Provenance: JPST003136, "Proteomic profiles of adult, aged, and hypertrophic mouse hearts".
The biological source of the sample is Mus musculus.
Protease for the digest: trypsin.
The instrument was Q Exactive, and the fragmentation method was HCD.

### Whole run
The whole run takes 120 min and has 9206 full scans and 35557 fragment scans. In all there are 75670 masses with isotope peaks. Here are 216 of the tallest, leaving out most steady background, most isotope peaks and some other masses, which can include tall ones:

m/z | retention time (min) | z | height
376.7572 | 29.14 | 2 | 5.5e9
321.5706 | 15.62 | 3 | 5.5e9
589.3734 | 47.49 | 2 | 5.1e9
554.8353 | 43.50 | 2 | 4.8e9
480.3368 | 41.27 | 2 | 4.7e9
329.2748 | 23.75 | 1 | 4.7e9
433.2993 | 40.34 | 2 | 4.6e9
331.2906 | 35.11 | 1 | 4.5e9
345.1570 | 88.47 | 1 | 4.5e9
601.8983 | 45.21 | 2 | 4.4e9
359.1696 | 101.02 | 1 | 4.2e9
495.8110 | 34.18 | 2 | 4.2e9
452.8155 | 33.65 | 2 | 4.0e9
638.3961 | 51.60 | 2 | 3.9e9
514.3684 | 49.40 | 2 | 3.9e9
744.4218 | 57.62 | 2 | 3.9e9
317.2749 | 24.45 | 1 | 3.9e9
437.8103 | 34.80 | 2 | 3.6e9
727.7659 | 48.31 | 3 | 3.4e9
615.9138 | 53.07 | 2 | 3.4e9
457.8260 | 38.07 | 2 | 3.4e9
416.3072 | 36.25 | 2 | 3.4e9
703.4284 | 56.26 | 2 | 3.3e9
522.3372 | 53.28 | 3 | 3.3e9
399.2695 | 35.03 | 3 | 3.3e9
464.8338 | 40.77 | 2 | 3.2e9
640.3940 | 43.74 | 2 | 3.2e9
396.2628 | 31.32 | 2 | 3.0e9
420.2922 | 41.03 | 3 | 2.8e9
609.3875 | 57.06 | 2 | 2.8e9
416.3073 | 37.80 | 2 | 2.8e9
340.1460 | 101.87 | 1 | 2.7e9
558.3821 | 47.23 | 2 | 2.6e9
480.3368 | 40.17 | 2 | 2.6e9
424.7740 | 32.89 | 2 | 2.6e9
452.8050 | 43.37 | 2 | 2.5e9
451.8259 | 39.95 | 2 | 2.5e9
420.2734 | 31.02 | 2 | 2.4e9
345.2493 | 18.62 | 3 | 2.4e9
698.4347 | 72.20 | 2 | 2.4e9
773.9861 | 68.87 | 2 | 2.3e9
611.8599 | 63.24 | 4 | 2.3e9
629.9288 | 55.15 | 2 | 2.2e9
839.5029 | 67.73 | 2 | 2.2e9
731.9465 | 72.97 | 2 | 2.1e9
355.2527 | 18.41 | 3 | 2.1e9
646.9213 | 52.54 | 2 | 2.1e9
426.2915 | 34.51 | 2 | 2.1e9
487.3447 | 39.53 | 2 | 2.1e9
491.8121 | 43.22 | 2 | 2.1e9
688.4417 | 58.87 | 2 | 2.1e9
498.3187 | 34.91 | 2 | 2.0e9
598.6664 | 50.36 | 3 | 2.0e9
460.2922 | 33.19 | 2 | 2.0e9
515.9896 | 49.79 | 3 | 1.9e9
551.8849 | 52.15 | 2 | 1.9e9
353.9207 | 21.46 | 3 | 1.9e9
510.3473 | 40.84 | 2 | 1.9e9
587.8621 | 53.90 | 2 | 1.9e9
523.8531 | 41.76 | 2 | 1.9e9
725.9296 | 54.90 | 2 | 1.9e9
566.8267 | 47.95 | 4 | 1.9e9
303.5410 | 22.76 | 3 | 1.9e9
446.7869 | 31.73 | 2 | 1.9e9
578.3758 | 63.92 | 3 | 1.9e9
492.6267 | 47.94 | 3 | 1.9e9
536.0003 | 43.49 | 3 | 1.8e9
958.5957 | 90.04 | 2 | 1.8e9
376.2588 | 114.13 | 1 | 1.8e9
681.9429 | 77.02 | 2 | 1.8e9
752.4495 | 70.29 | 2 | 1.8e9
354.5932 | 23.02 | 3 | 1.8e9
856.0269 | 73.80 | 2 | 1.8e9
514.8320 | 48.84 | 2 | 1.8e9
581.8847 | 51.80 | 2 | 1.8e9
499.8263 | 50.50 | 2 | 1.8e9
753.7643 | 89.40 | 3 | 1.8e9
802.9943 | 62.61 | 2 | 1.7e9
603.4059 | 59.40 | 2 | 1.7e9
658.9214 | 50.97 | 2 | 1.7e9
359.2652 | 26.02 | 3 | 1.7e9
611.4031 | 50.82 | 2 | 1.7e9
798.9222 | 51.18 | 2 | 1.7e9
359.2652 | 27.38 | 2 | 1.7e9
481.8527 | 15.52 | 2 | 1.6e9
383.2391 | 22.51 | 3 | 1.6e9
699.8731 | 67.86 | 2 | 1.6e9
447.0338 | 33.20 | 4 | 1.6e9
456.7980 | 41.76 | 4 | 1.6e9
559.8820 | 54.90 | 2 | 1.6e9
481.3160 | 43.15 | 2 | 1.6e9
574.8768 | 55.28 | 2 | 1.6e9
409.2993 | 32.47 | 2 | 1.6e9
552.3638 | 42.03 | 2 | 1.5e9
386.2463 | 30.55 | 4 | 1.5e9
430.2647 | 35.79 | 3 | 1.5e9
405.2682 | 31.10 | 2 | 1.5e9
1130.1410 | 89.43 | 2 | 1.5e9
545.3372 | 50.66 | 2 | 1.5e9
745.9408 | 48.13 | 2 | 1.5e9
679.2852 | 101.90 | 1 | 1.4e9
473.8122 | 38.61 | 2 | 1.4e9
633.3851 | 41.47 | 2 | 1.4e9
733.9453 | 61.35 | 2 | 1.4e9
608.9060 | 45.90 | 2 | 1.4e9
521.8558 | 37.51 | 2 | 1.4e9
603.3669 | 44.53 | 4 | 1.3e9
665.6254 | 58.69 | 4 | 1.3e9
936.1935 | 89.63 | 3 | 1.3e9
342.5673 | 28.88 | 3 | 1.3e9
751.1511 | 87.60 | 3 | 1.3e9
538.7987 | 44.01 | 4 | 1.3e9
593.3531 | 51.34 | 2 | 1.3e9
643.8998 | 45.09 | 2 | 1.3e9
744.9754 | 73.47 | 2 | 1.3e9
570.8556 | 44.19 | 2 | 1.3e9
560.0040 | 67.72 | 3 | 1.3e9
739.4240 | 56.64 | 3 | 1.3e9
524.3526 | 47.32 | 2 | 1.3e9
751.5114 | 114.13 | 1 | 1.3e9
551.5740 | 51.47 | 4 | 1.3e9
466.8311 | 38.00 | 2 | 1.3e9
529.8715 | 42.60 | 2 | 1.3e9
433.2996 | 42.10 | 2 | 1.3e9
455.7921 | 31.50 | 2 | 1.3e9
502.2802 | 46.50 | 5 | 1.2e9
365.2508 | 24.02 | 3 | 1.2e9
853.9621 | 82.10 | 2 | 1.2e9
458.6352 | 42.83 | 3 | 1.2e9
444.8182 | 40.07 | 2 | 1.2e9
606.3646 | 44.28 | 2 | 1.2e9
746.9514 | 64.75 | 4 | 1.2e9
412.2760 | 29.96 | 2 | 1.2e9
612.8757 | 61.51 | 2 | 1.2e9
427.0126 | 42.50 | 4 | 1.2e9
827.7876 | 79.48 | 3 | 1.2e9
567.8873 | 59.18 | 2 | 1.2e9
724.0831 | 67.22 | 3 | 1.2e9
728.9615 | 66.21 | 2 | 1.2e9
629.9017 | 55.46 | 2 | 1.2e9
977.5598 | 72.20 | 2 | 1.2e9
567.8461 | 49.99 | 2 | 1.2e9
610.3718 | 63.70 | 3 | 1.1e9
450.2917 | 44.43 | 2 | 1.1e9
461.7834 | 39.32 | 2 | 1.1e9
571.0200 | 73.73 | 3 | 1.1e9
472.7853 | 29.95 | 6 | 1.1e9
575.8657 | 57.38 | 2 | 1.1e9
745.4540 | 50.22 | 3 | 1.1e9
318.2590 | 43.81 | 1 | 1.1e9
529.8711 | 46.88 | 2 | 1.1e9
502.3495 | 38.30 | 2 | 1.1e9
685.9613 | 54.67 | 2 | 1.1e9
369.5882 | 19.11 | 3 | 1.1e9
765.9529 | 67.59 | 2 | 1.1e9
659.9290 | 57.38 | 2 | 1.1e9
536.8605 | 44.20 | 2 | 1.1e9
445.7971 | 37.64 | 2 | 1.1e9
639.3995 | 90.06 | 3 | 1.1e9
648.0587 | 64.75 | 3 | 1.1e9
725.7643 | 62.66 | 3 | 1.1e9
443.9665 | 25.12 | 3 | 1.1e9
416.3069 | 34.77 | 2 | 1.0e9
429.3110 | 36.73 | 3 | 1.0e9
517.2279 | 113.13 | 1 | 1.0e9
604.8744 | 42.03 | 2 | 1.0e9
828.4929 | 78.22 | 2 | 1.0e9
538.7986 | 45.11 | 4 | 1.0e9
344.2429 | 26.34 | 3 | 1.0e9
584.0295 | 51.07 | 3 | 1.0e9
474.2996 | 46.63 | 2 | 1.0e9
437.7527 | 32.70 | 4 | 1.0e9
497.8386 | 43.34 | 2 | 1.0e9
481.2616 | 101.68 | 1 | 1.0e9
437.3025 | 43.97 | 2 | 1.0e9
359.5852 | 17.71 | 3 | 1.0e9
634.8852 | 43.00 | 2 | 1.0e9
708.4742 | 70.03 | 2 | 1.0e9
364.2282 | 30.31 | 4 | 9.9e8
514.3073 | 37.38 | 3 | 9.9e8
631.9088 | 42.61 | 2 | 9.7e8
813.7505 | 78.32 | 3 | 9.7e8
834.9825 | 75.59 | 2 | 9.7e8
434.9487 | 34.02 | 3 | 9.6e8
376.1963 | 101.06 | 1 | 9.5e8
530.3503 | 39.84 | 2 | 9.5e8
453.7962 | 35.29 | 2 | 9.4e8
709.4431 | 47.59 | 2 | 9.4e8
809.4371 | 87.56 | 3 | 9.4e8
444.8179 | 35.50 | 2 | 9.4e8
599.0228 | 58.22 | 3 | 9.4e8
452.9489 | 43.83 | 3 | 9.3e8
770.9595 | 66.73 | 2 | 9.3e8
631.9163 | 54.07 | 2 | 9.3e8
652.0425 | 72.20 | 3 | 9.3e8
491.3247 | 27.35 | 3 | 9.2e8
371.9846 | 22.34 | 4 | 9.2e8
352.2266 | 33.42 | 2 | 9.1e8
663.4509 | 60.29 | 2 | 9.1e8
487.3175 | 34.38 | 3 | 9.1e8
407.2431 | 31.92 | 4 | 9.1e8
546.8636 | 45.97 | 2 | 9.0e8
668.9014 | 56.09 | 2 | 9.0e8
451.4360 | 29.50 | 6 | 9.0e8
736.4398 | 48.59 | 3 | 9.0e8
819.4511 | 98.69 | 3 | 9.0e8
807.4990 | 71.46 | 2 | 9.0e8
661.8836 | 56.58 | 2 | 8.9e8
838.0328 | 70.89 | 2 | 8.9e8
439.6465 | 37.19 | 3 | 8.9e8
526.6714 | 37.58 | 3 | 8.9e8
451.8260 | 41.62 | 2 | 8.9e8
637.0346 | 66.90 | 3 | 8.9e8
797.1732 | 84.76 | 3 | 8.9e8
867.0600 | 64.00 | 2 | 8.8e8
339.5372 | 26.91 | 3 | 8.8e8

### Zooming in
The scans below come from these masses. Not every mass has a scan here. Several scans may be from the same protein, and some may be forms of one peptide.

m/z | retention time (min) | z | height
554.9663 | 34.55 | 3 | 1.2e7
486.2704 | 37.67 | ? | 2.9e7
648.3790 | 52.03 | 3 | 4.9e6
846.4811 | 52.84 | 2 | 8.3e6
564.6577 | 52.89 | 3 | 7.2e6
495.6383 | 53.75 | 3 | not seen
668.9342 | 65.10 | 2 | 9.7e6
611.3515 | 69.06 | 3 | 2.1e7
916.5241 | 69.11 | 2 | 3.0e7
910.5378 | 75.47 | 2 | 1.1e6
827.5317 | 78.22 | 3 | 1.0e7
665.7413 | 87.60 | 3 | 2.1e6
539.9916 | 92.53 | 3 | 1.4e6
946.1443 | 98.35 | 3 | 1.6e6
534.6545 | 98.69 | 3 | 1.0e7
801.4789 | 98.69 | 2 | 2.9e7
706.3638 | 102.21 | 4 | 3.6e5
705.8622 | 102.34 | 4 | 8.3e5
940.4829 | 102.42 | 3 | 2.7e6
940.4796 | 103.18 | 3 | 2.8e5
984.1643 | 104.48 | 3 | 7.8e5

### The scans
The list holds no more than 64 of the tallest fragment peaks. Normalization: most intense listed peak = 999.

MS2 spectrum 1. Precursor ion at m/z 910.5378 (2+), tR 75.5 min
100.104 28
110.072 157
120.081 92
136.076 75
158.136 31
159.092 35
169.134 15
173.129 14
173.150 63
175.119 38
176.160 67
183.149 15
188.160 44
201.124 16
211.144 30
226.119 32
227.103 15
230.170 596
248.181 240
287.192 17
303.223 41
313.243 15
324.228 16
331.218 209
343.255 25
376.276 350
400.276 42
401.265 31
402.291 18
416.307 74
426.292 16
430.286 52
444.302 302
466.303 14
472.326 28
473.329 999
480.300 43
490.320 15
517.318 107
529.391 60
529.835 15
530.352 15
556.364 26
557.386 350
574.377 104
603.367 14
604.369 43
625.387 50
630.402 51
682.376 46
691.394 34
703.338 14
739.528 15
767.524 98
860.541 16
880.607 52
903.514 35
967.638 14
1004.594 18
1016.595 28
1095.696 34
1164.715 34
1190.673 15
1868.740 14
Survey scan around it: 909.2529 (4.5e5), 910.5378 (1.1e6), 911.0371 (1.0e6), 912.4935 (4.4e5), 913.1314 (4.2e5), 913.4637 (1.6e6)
Peaks accounted for: imm W (159.09), tag ion (230.17), a1 (303.22), b1 (331.22), y1 (376.28), a2 (402.29), b2 (430.29), y2 (490.32), b3 (517.32), b4 (630.40), y4 (691.39), b6 (903.51), y7 (1004.59), b7 (1016.60), y8 (1190.67)
Proposed peptide: [+229.1629]-TVSLWSLINSNK[+229.1629]
Match probability: 99%
From: Myotubularin (Mtm1, Q9Z2C5)

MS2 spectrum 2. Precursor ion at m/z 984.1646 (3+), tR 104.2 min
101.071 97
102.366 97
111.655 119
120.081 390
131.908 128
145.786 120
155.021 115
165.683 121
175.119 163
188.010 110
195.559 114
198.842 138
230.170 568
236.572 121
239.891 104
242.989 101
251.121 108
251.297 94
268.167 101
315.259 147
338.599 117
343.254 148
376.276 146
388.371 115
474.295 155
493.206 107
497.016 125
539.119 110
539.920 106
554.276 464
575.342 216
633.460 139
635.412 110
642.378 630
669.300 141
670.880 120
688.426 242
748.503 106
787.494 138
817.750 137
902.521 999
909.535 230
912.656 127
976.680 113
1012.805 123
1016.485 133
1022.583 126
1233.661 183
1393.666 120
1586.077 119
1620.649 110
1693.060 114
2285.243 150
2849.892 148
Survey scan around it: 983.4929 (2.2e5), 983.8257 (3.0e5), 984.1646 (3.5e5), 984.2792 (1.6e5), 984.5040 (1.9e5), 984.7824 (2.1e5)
Peaks accounted for: imm Q (101.07), imm F (120.08), y1 (175.12), tag ion (230.17), a1 (315.26), b1 (343.25), b2 (474.30), y4 (554.28), b3 (575.34), y5 (669.30), b4 (688.43), b5 (787.49), b6 (902.52), y8 (1016.49)
Proposed peptide: [+229.1629]-IMTLVDPN[+0.9840]GQGTVTFQSFIDFMTR selected as M+2
Match probability: 50%
Lower-ranked matches: [+229.1629]-IMTLVDPNGQGTVTFQ[+0.9840]SFIDFMTR selected as M+2 - 35%
From: Alpha-actinin-2 (Actn2, Q9JI91)

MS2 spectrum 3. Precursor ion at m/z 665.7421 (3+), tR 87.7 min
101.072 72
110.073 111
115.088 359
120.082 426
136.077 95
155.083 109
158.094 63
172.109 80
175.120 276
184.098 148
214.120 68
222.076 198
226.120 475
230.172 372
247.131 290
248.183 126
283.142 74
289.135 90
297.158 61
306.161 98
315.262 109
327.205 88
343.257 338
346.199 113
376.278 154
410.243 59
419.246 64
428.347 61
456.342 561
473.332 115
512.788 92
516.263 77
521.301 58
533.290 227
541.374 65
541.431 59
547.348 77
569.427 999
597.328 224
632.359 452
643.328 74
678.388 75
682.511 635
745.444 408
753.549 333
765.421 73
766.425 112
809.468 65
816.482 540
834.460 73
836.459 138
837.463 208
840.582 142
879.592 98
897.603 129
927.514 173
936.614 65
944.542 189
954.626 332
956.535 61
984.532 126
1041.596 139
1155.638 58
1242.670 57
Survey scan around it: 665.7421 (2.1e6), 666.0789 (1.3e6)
Peaks accounted for: imm Q (101.07), internal GP (155.08), y1-NH3 (158.09), y1 (175.12), internal VN (214.12), internal PQ (226.12), tag ion (230.17), internal GPQ (283.14), y2-NH3 (289.14), internal PQA (297.16), y2 (306.16), a1 (315.26), internal LVN (327.21), b1 (343.26), internal PQAL (410.24), y3 (419.25), a2 (428.35), b2 (456.34), y9-NH3^2+ (512.79), y4-NH3 (516.26), y9^2+ (521.30), y4 (533.29), a3 (541.43), b3 (569.43), y5 (632.36), b4 (682.51), y6 (745.44), b5 (753.55), y7 (816.48), b6 (840.58), b7-H2O (879.59), b7 (897.60), y8-NH3 (927.51), b8-H2O (936.61), y8 (944.54), b8 (954.63), y9 (1041.60), y11 (1155.64), y12 (1242.67)
Proposed peptide: [+229.1629]-LIILASGGPQALVNIMR
Match probability: 90%
From: Catenin beta-1 (Ctnnb1, Q02248)

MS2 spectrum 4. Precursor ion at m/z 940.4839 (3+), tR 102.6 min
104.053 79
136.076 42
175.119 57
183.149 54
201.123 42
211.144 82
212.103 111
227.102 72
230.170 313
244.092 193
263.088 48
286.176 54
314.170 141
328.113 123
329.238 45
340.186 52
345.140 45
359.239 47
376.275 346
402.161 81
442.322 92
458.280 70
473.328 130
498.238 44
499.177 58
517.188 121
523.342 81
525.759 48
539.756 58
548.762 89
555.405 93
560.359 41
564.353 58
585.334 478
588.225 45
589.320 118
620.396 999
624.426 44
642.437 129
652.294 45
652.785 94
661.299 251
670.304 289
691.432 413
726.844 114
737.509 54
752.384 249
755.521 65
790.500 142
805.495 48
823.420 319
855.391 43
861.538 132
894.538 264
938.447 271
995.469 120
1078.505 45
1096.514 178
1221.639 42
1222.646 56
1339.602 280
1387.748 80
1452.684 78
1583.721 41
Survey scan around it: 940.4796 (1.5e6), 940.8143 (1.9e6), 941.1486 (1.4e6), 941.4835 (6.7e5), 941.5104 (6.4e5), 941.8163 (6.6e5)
Peaks accounted for: imm M (104.05), imm Y (136.08), tag ion (230.17), internal QD (244.09), internal MM (263.09), internal TQD (345.14), y1 (376.28), internal DGTQ (402.16), b2 (458.28), y2 (523.34), b3 (589.32), y3 (620.40), y4 (691.43), b4 (752.38), y5 (790.50), b5 (823.42), y6 (861.54), b6 (938.45), b7 (995.47), b8-H2O (1078.51), b8 (1096.51), b10 (1339.60), b11 (1452.68), b12 (1583.72)
Proposed peptide: [+229.1629]-IDMYADGTQDLMMMIAVAPFK[+229.1629]
Match probability: 99%
From: Glutathione S-transferase A4 (Gsta4, P24472)

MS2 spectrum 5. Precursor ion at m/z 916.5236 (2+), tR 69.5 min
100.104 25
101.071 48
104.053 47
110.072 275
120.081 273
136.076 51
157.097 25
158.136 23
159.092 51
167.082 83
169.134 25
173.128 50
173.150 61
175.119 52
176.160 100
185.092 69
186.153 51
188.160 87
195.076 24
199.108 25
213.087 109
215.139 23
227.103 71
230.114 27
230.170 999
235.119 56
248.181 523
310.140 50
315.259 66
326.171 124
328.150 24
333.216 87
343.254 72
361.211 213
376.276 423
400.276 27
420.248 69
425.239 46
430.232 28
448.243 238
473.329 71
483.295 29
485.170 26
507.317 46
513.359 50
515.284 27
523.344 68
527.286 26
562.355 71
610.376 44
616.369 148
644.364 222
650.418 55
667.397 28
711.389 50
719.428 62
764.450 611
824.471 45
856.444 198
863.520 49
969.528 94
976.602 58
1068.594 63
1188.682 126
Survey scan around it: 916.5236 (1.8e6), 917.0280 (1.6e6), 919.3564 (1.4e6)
Peaks accounted for: imm M (104.05), imm F (120.08), internal SP-CO (157.10), internal SP-H2O (167.08), internal SP (185.09), internal PD (213.09), tag ion (230.17), internal PDL (326.17), a1 (333.22), b1 (361.21), y1 (376.28), a2 (420.25), internal VPDL (425.24), b2-H2O (430.23), b2 (448.24), y2 (523.34), b3-H2O (527.29), y3 (610.38), a4 (616.37), b4 (644.36), y4 (667.40), y5 (764.45), b6 (856.44), y6 (863.52), b7 (969.53), y7 (976.60), b8 (1068.59), y9 (1188.68)
Proposed peptide: [+229.1629]-MSPVPDLVPGSFK[+229.1629]
Match probability: 99%
From: Fibrinogen alpha chain (Fga, E9PV24)

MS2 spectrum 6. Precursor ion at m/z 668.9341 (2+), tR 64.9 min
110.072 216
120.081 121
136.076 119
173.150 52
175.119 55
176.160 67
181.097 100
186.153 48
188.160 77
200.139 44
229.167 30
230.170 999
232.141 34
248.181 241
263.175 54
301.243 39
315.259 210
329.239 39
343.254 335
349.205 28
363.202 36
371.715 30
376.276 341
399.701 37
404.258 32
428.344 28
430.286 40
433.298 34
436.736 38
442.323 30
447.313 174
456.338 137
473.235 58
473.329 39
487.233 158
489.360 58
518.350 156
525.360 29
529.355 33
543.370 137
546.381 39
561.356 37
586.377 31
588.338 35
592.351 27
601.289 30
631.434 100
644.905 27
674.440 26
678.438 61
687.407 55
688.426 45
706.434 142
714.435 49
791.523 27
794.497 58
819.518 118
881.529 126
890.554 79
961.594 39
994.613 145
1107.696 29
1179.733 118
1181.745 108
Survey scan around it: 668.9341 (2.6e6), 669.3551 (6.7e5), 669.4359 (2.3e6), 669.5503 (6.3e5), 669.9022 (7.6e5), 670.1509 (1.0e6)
Peaks accounted for: imm Y (136.08), tag ion (230.17), a1 (315.26), b1 (343.25), y1 (376.28), a2 (428.34), y2-NH3 (430.29), y2 (447.31), b2 (456.34), y3 (518.35), b3-H2O (525.36), b3 (543.37), y4 (631.43), a4 (678.44), b4-H2O (688.43), b4 (706.43), a5 (791.52), y5 (794.50), b5 (819.52), y6 (881.53), b6 (890.55), b7 (961.59), y7 (994.61)
Proposed peptide: [+229.1629]-ILSYLAAK[+229.1629]
Match probability: 99%
From: Glutathione S-transferase A4 (Gsta4, P24472)

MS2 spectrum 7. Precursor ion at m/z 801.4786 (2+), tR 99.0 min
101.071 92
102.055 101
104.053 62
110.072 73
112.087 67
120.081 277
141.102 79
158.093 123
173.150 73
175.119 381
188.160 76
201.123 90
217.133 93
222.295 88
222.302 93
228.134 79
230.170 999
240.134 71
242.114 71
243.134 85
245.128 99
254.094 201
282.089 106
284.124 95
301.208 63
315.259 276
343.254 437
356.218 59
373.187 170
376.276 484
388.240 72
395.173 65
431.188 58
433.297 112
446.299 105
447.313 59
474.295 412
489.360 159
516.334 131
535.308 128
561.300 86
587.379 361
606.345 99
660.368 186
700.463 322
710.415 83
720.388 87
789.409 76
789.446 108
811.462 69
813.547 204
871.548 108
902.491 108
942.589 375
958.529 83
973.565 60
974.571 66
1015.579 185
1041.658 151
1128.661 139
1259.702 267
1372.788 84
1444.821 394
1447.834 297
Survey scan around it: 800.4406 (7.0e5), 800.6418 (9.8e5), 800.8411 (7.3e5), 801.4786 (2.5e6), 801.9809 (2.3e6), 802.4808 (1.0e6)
Peaks accounted for: imm E (102.06), imm M (104.05), imm R-NH3 (112.09), y1-NH3 (158.09), y1 (175.12), internal IS (201.12), tag ion (230.17), internal LE (243.13), a1 (315.26), b1 (343.25), internal LLE (356.22), y4-NH3 (431.19), a2 (446.30), b2 (474.30), y5 (561.30), b3 (587.38), y6 (660.37), b4 (700.46), y7 (789.41), b5 (813.55), y8 (902.49), b6 (942.59), y9 (1015.58), b7 (1041.66), y10 (1128.66), y11 (1259.70)
Proposed peptide: [+229.1629]-LMLLLEVISGER
Match probability: 99%
From: Alpha-actinin-2 (Actn2, Q9JI91) (or a close relative)

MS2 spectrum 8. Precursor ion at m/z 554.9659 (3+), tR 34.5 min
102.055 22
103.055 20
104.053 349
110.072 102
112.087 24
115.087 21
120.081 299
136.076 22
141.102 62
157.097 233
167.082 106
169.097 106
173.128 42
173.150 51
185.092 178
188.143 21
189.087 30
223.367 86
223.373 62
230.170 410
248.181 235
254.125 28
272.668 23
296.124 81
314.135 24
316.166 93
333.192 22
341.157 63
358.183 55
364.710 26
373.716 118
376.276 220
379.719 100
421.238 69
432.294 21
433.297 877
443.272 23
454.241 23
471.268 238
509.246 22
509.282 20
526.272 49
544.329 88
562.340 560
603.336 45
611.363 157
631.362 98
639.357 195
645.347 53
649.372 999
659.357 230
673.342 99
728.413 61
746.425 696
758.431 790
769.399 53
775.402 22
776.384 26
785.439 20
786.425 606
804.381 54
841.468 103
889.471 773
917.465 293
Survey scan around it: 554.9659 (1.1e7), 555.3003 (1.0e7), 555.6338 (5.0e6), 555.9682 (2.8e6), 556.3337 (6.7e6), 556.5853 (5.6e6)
Peaks accounted for: imm E (102.06), imm M (104.05), imm R-NH3 (112.09), imm F (120.08), internal PA-CO (141.10), internal PS-CO (157.10), internal PS-H2O (167.08), internal PA (169.10), a2 (173.13), internal PS (185.09), tag ion (230.17), y3-H2O^2+ (272.67), internal PSE-H2O (296.12), internal PSE (314.14), internal PAF (316.17), internal SNR (358.18), y5-H2O^2+ (364.71), y5^2+ (373.72), y1 (376.28), y2 (433.30), a4 (443.27), b4-NH3 (454.24), b4 (471.27), y3-H2O (544.33), y3 (562.34), a6 (611.36), y4-H2O (631.36), b6 (639.36), y4 (649.37), y5-H2O (728.41), y5 (746.43), a7 (758.43), b7-NH3 (769.40), y12^2+ (775.40), b7 (786.43), a8 (889.47), b8 (917.47)
Proposed peptide: ISNRPAFMPSEGK[+229.1629]
Match probability: 99%
From: Alpha-actinin-2 (Actn2, Q9JI91)

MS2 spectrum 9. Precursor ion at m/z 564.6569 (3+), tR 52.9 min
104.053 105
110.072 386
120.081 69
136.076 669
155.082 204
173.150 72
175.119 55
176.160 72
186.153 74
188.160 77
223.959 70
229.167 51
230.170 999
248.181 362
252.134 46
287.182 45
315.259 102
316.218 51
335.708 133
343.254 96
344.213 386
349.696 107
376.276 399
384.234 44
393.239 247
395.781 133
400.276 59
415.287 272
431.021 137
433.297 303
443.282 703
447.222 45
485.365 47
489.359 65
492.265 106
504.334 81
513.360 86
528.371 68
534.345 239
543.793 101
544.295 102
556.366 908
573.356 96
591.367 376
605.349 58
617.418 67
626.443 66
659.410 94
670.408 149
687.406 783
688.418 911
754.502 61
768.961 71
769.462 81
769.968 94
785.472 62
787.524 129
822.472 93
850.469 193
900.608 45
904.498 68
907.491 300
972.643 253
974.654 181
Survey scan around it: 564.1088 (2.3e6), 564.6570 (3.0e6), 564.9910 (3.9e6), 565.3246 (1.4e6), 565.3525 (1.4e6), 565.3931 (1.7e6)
Peaks accounted for: imm M (104.05), imm Y (136.08), internal GP (155.08), tag ion (230.17), internal GPP (252.13), y4-H2O^2+ (287.18), a1 (316.22), y5-H2O^2+ (335.71), b1 (344.21), y1 (376.28), y6-H2O^2+ (384.23), y6^2+ (393.24), a2 (415.29), y2 (433.30), b2 (443.28), a3 (528.37), y3 (534.35), b3 (556.37), y4-H2O (573.36), y4 (591.37), a4 (659.41), y5-H2O (670.41), b4 (687.41), y5 (688.42), y6 (785.47), a5 (822.47), b5 (850.47), b6 (907.49)
Proposed peptide: [+229.1629]-NVLMYGPPGTGK[+229.1629]
Match probability: 99%
From: ATPase family AAA domain-containing protein 3A (Atad3a, Q925I1)

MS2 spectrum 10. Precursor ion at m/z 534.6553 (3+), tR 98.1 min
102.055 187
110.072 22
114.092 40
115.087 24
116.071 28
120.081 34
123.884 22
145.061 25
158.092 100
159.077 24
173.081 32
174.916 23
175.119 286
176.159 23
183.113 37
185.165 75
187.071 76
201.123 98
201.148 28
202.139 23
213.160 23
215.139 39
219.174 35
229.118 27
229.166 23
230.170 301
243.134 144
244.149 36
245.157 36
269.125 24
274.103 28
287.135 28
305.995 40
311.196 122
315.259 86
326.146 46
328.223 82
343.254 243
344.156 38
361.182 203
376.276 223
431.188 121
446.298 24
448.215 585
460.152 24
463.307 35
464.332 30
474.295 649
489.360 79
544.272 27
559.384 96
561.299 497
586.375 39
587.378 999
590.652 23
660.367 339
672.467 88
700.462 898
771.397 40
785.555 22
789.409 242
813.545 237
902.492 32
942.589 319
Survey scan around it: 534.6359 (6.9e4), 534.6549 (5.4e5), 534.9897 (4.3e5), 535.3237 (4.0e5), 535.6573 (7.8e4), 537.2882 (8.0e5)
Same neutral mass as scan 7, at another charge. Shared peaks include that scan's b4, b5, b6, y1, y5, y6, y7 and y8.
Peaks accounted for: imm E (102.06), internal SG (145.06), y1-NH3 (158.09), internal GE-CO (159.08), y1 (175.12), internal IS-H2O (183.11), internal VI-CO (185.17), internal GE (187.07), internal IS (201.12), internal VI (213.16), internal LE-CO (215.14), internal EV (229.12), tag ion (230.17), internal LE (243.13), internal SGE (274.10), y2-NH3 (287.14), a1 (315.26), b1 (343.25), y3-NH3 (344.16), y3 (361.18), y4-NH3 (431.19), a2 (446.30), y4 (448.22), b2 (474.30), y5-NH3 (544.27), a3 (559.38), y5 (561.30), b3 (587.38), y6 (660.37), a4 (672.47), b4 (700.46), y7-H2O (771.40), a5 (785.56), y7 (789.41), b5 (813.55), y8 (902.49), b6 (942.59)
Proposed peptide: [+229.1629]-LMLLLEVISGER
Match probability: 99%
From: Alpha-actinin-2 (Actn2, Q9JI91) (or a close relative)

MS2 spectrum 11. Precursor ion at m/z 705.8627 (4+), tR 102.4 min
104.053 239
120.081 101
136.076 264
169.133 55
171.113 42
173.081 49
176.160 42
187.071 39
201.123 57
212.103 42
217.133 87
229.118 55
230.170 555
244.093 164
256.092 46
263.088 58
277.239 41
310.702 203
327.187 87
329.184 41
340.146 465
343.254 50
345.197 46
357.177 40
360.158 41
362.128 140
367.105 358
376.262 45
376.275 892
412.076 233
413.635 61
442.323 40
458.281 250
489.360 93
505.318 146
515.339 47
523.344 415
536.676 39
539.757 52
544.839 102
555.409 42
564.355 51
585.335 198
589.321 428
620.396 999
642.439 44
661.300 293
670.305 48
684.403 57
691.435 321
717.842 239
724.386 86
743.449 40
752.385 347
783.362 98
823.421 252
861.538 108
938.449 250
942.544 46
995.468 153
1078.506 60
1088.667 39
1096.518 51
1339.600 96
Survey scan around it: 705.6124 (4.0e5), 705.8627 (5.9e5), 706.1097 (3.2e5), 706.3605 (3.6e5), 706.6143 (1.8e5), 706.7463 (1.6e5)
Peaks accounted for: imm M (104.05), imm F (120.08), imm Y (136.08), internal AV (171.11), internal AD (187.07), internal DL-CO (201.12), internal DL (229.12), tag ion (230.17), internal QD (244.09), internal MM (263.09), y3^2+ (310.70), b1 (343.25), internal QDL (357.18), internal DLM (360.16), y1 (376.28), b2 (458.28), y2 (523.34), b3 (589.32), y3 (620.40), y4 (691.44), a4 (724.39), b4 (752.39), b5 (823.42), y6 (861.54), b6 (938.45), b7 (995.47), b8-H2O (1078.51), b8 (1096.52), b10 (1339.60)
Proposed peptide: [+229.1629]-IDMYADGTQDLMMMIAVAPFK[+229.1629] selected as M+1
Match probability: 99%
From: Glutathione S-transferase A4 (Gsta4, P24472)

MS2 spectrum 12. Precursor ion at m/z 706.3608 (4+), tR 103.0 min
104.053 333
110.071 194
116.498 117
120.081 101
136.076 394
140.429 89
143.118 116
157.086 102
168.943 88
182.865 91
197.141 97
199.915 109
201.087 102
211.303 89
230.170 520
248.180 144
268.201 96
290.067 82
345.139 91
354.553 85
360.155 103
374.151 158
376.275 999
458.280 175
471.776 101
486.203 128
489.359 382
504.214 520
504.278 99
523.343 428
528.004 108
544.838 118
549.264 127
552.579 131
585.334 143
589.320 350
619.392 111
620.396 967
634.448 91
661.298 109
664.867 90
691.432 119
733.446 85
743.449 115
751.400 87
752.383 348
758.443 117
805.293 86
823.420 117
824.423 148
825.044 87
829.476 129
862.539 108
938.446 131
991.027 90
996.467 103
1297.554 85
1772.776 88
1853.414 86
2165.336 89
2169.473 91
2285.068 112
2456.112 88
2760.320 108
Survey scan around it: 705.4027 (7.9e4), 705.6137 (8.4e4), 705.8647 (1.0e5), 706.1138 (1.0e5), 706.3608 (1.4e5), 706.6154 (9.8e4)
Peaks accounted for: imm M (104.05), imm F (120.08), imm Y (136.08), tag ion (230.17), internal ADGT (345.14), internal DLM (360.16), y1 (376.28), b2 (458.28), y2 (523.34), b3 (589.32), y3 (620.40), y4 (691.43), b4 (752.38), b5 (823.42), b5 isotope (824.42), b6 (938.45)
Proposed peptide: [+229.1629]-IDMYADGTQ[+0.9840]DLMMMIAVAPFK[+229.1629] selected as M+2
Match probability: 50%
Lower-ranked matches: [+229.1629]-IDMYADGTQDLMMMIAVAPFK[+229.1629] selected as M+3 - 40%
Either deamidation, or the instrument picked a heavier isotope.
From: Glutathione S-transferase A4 (Gsta4, P24472)

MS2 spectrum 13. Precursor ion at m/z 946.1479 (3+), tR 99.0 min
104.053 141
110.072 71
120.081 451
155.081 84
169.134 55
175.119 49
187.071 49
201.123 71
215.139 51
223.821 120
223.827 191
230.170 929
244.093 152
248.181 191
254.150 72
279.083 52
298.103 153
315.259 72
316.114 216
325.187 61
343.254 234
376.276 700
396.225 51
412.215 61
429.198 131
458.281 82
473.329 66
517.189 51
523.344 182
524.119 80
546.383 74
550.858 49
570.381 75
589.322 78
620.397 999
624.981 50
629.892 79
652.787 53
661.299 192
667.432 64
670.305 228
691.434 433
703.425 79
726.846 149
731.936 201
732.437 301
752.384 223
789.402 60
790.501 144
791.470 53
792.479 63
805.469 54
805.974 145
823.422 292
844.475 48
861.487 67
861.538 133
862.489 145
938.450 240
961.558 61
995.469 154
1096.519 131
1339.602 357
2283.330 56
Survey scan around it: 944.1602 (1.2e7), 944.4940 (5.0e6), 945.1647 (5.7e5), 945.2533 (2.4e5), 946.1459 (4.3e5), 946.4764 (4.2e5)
Peaks accounted for: imm M (104.05), imm F (120.08), internal AD (187.07), tag ion (230.17), internal QD (244.09), internal MM[+15.9949] (279.08), a1 (315.26), b1 (343.25), y1 (376.28), b2 (458.28), y2 (523.34), b3 (589.32), y3 (620.40), y4 (691.43), b4 (752.38), y5 (790.50), b5 (823.42), y6 (861.54), b6 (938.45), b7 (995.47), b8 (1096.52), b10 (1339.60)
Proposed peptide: [+229.1629]-IDMYADGTQDLMMM[+15.9949]IAVAPFK[+229.1629] selected as M+1
Match probability: 45%
Lower-ranked matches: [+229.1629]-IDMYADGTQDLMM[+15.9949]MIAVAPFK[+229.1629] selected as M+1 - 35%; [+229.1629]-IDMYADGTQDLM[+15.9949]MMIAVAPFK[+229.1629] selected as M+1 - 20%
Localization is not certain.
From: Glutathione S-transferase A4 (Gsta4, P24472)

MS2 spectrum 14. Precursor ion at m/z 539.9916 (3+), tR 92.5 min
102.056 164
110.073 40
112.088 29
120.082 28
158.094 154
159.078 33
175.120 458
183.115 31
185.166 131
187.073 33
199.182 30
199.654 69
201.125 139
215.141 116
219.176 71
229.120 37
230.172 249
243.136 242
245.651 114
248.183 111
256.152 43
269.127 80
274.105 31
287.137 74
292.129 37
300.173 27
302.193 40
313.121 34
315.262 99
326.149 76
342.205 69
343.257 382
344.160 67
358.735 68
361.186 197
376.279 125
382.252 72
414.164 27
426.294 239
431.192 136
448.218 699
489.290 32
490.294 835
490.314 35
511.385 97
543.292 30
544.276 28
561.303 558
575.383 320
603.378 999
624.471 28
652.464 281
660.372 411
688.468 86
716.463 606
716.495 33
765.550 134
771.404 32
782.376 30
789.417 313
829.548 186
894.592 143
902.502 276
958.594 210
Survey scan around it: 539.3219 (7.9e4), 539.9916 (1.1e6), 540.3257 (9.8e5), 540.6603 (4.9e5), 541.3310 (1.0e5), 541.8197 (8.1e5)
Against scan 10, this peptide measures about 16.01 Da heavier. Recurring here: scan 10's b1, y1, y3, y4, y5, y6, y7 and y8. Moved by the same mass: that scan's b2 to 490.29, b3 to 603.38, b4 to 716.46, b5 to 829.55, b6 to 958.59.
Peaks accounted for: imm E (102.06), imm R-NH3 (112.09), y1-NH3 (158.09), internal GE-CO (159.08), y1 (175.12), internal IS-H2O (183.12), internal GE (187.07), internal IS (201.13), internal LE-CO (215.14), internal EV (229.12), tag ion (230.17), internal LE (243.14), internal SGE (274.11), y2-NH3 (287.14), a1 (315.26), internal LEV (342.21), b1 (343.26), y3-NH3 (344.16), y3 (361.19), b2-CH4SO (426.29), y4-NH3 (431.19), y4 (448.22), b2 (490.29), y5-H2O (543.29), y5-NH3 (544.28), y5 (561.30), a3 (575.38), b3 (603.38), b4-CH4SO (652.46), y6 (660.37), a4 (688.47), b4 (716.46), b5-CH4SO (765.55), y7-H2O (771.40), y7 (789.42), b5 (829.55), b6-CH4SO (894.59), y8 (902.50), b6 (958.59)
Proposed peptide: [+229.1629]-LM[+15.9949]LLLEVISGER
Match probability: 90%
From: Alpha-actinin-2 (Actn2, Q9JI91) (or a close relative)

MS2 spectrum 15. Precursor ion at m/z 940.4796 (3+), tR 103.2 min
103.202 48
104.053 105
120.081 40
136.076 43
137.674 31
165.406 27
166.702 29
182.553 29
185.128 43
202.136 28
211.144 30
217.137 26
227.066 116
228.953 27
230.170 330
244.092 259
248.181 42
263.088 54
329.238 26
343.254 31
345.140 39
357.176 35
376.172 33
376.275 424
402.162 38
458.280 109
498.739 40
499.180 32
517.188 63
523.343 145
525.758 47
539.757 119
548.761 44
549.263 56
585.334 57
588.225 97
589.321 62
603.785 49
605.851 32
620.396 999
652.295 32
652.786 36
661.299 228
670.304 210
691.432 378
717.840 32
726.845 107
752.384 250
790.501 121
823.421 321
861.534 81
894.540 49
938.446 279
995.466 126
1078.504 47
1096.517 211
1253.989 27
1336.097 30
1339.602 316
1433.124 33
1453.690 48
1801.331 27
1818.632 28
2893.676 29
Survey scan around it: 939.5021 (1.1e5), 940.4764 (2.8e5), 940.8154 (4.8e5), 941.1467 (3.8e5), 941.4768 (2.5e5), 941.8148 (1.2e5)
Same precursor as scan 4. Shared peaks include that scan's b8, b10, y1, y2, y3, y4, y5 and y6.
Peaks accounted for: imm M (104.05), imm F (120.08), imm Y (136.08), internal IA (185.13), tag ion (230.17), internal QD (244.09), internal MM (263.09), b1 (343.25), internal TQD (345.14), internal QDL (357.18), internal LMM (376.17), y1 (376.28), internal DGTQ (402.16), b2 (458.28), y2 (523.34), b3 (589.32), y3 (620.40), y4 (691.43), b4 (752.38), y5 (790.50), b5 (823.42), y6 (861.53), b6 (938.45), b7 (995.47), b8-H2O (1078.50), b8 (1096.52), b10 (1339.60)
Proposed peptide: [+229.1629]-IDMYADGTQDLMMMIAVAPFK[+229.1629]
Match probability: 99%
From: Glutathione S-transferase A4 (Gsta4, P24472)

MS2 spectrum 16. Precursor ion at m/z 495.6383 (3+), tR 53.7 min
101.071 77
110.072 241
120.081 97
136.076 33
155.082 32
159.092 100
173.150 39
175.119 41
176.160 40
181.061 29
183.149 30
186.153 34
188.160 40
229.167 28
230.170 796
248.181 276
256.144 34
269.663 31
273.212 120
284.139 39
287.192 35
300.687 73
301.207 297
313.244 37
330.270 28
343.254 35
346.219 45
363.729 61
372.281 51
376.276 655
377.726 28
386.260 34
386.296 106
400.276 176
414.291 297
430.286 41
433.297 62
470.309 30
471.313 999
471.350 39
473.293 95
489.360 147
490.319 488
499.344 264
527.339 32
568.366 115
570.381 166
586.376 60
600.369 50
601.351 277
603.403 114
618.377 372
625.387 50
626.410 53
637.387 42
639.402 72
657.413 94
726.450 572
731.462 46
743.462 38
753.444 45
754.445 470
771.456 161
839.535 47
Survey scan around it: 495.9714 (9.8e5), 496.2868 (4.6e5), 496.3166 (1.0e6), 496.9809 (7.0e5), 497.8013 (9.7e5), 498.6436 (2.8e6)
Peaks accounted for: imm Q (101.07), internal GP (155.08), imm W (159.09), tag ion (230.17), internal PW-CO (256.14), a1 (273.21), internal PW (284.14), b1 (301.21), y1 (376.28), a2 (386.30), b2 (414.29), b3 (471.31), y2-NH3 (473.29), y2 (490.32), b4 (568.37), y3-H2O (600.37), y3-NH3 (601.35), y3 (618.38), a5 (726.45), y4 (731.46), b5 (754.45)
Proposed peptide: [+229.1629]-AIGPWIQNK[+229.1629]
Match probability: 99%
From: Alpha-actinin-2 (Actn2, Q9JI91)

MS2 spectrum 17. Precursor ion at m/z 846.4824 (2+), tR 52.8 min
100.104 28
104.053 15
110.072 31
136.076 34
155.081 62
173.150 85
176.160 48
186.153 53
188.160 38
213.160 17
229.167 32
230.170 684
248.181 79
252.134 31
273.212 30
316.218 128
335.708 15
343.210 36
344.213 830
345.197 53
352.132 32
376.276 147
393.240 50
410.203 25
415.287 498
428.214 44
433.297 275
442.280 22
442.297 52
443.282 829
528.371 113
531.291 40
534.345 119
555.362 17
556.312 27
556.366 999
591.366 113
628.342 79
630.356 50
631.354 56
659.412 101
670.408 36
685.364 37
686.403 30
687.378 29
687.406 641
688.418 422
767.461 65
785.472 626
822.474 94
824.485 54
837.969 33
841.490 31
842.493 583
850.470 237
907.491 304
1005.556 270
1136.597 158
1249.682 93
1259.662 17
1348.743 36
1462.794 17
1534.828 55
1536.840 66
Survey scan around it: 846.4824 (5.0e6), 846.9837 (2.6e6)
Same neutral mass as scan 9, at another charge and at about the same time. Shared peaks include that scan's b6, y1, y2, y3, y4, y5, y6 and y6^2+.
Peaks accounted for: imm M (104.05), imm Y (136.08), internal GP (155.08), internal VL (213.16), tag ion (230.17), internal GPP (252.13), a1 (316.22), b1 (344.21), internal MYG (352.13), y1 (376.28), y6^2+ (393.24), internal PPGTG (410.20), a2 (415.29), y2 (433.30), b2 (443.28), a3 (528.37), y3 (534.35), b3 (556.37), y4 (591.37), a4 (659.41), y5-H2O (670.41), b4 (687.41), y5 (688.42), y6-H2O (767.46), y6 (785.47), a5 (822.47), y7-H2O (824.49), prec-NH3^2+ (837.97), y7 (842.49), b5 (850.47), b6 (907.49), y8 (1005.56), y9 (1136.60), y10 (1249.68), b10 (1259.66), y11 (1348.74)
Proposed peptide: [+229.1629]-NVLMYGPPGTGK[+229.1629]
Match probability: 99%
From: ATPase family AAA domain-containing protein 3A (Atad3a, Q925I1)

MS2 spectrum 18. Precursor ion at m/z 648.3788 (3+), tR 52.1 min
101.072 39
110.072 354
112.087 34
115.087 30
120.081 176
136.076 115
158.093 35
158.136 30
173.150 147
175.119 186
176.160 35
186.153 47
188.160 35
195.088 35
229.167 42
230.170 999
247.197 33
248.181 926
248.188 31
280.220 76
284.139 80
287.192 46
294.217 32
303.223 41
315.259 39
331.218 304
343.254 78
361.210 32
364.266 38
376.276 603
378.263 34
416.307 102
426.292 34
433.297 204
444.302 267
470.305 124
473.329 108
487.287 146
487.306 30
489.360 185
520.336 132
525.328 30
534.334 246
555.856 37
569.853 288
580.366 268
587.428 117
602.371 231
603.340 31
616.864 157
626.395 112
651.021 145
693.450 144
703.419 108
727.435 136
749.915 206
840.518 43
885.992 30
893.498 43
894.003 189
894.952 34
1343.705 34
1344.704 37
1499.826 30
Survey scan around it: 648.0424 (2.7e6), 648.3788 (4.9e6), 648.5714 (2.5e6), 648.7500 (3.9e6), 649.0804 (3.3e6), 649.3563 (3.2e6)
Peaks accounted for: imm R-NH3 (112.09), tag ion (230.17), a1 (303.22), b1 (331.22), y1 (376.28), a2 (416.31), b2-H2O (426.29), b2 (444.30), y6^2+ (487.29), y2-H2O (487.31), y3 (602.37), y4 (703.42), b4 (727.44), y10^2+ (749.92), b5 (840.52)
Proposed peptide: [+229.1629]-TIPWLENRTPEK[+229.1629] selected as M+1
Match probability: 99%
From: Alpha-actinin-2 (Actn2, Q9JI91)

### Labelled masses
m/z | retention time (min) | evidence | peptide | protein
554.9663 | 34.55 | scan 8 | ISNRPAFMPSEGK[+229.1629] | Actn2
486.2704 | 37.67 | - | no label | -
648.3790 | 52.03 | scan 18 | [+229.1629]-TIPWLENRTPEK[+229.1629] selected as M+1 | Actn2
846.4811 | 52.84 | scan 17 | [+229.1629]-NVLMYGPPGTGK[+229.1629] | Atad3a
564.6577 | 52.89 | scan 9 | [+229.1629]-NVLMYGPPGTGK[+229.1629] | Atad3a
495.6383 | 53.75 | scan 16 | [+229.1629]-AIGPWIQNK[+229.1629] | Actn2
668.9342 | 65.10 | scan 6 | [+229.1629]-ILSYLAAK[+229.1629] | Gsta4
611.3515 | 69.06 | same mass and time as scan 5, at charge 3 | [+229.1629]-MSPVPDLVPGSFK[+229.1629] | Fga
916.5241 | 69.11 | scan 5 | [+229.1629]-MSPVPDLVPGSFK[+229.1629] | Fga
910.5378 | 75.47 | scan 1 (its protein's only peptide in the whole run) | [+229.1629]-TVSLWSLINSNK[+229.1629] | Mtm1 (rests on one peptide)
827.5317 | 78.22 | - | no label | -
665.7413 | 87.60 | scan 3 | [+229.1629]-LIILASGGPQALVNIMR | Ctnnb1
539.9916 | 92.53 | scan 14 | [+229.1629]-LM[+15.9949]LLLEVISGER | Actn2 (or a close relative)
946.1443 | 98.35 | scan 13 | [+229.1629]-IDMYADGTQDLMMM[+15.9949]IAVAPFK[+229.1629] selected as M+1 (site uncertain) | Gsta4
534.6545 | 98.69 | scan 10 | [+229.1629]-LMLLLEVISGER | Actn2 (or a close relative)
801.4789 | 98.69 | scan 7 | [+229.1629]-LMLLLEVISGER | Actn2 (or a close relative)
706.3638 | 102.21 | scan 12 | [+229.1629]-IDMYADGTQ[+0.9840]DLMMMIAVAPFK[+229.1629] selected as M+2 (uncertain) | Gsta4
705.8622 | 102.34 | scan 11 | [+229.1629]-IDMYADGTQDLMMMIAVAPFK[+229.1629] selected as M+1 | Gsta4
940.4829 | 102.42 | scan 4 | [+229.1629]-IDMYADGTQDLMMMIAVAPFK[+229.1629] | Gsta4
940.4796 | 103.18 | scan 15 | [+229.1629]-IDMYADGTQDLMMMIAVAPFK[+229.1629] | Gsta4
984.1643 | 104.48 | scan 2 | [+229.1629]-IMTLVDPN[+0.9840]GQGTVTFQSFIDFMTR selected as M+2 (uncertain) | Actn2

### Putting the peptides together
- Scans 2, 7, 8, 10, 14, 16 and 18: 5 peptides of Alpha-actinin-2 (Actn2, Q9JI91). These scans cover residues 72-83, 300-311, 354-366, 648-656 and 797-820 of its 894 residues. 1 of the peptides could also come from a close relative.
- Scans 4, 6, 11, 12, 13 and 15: 2 peptides of Glutathione S-transferase A4 (Gsta4, P24472). These scans cover residues 71-78 and 92-112 of its 222 residues.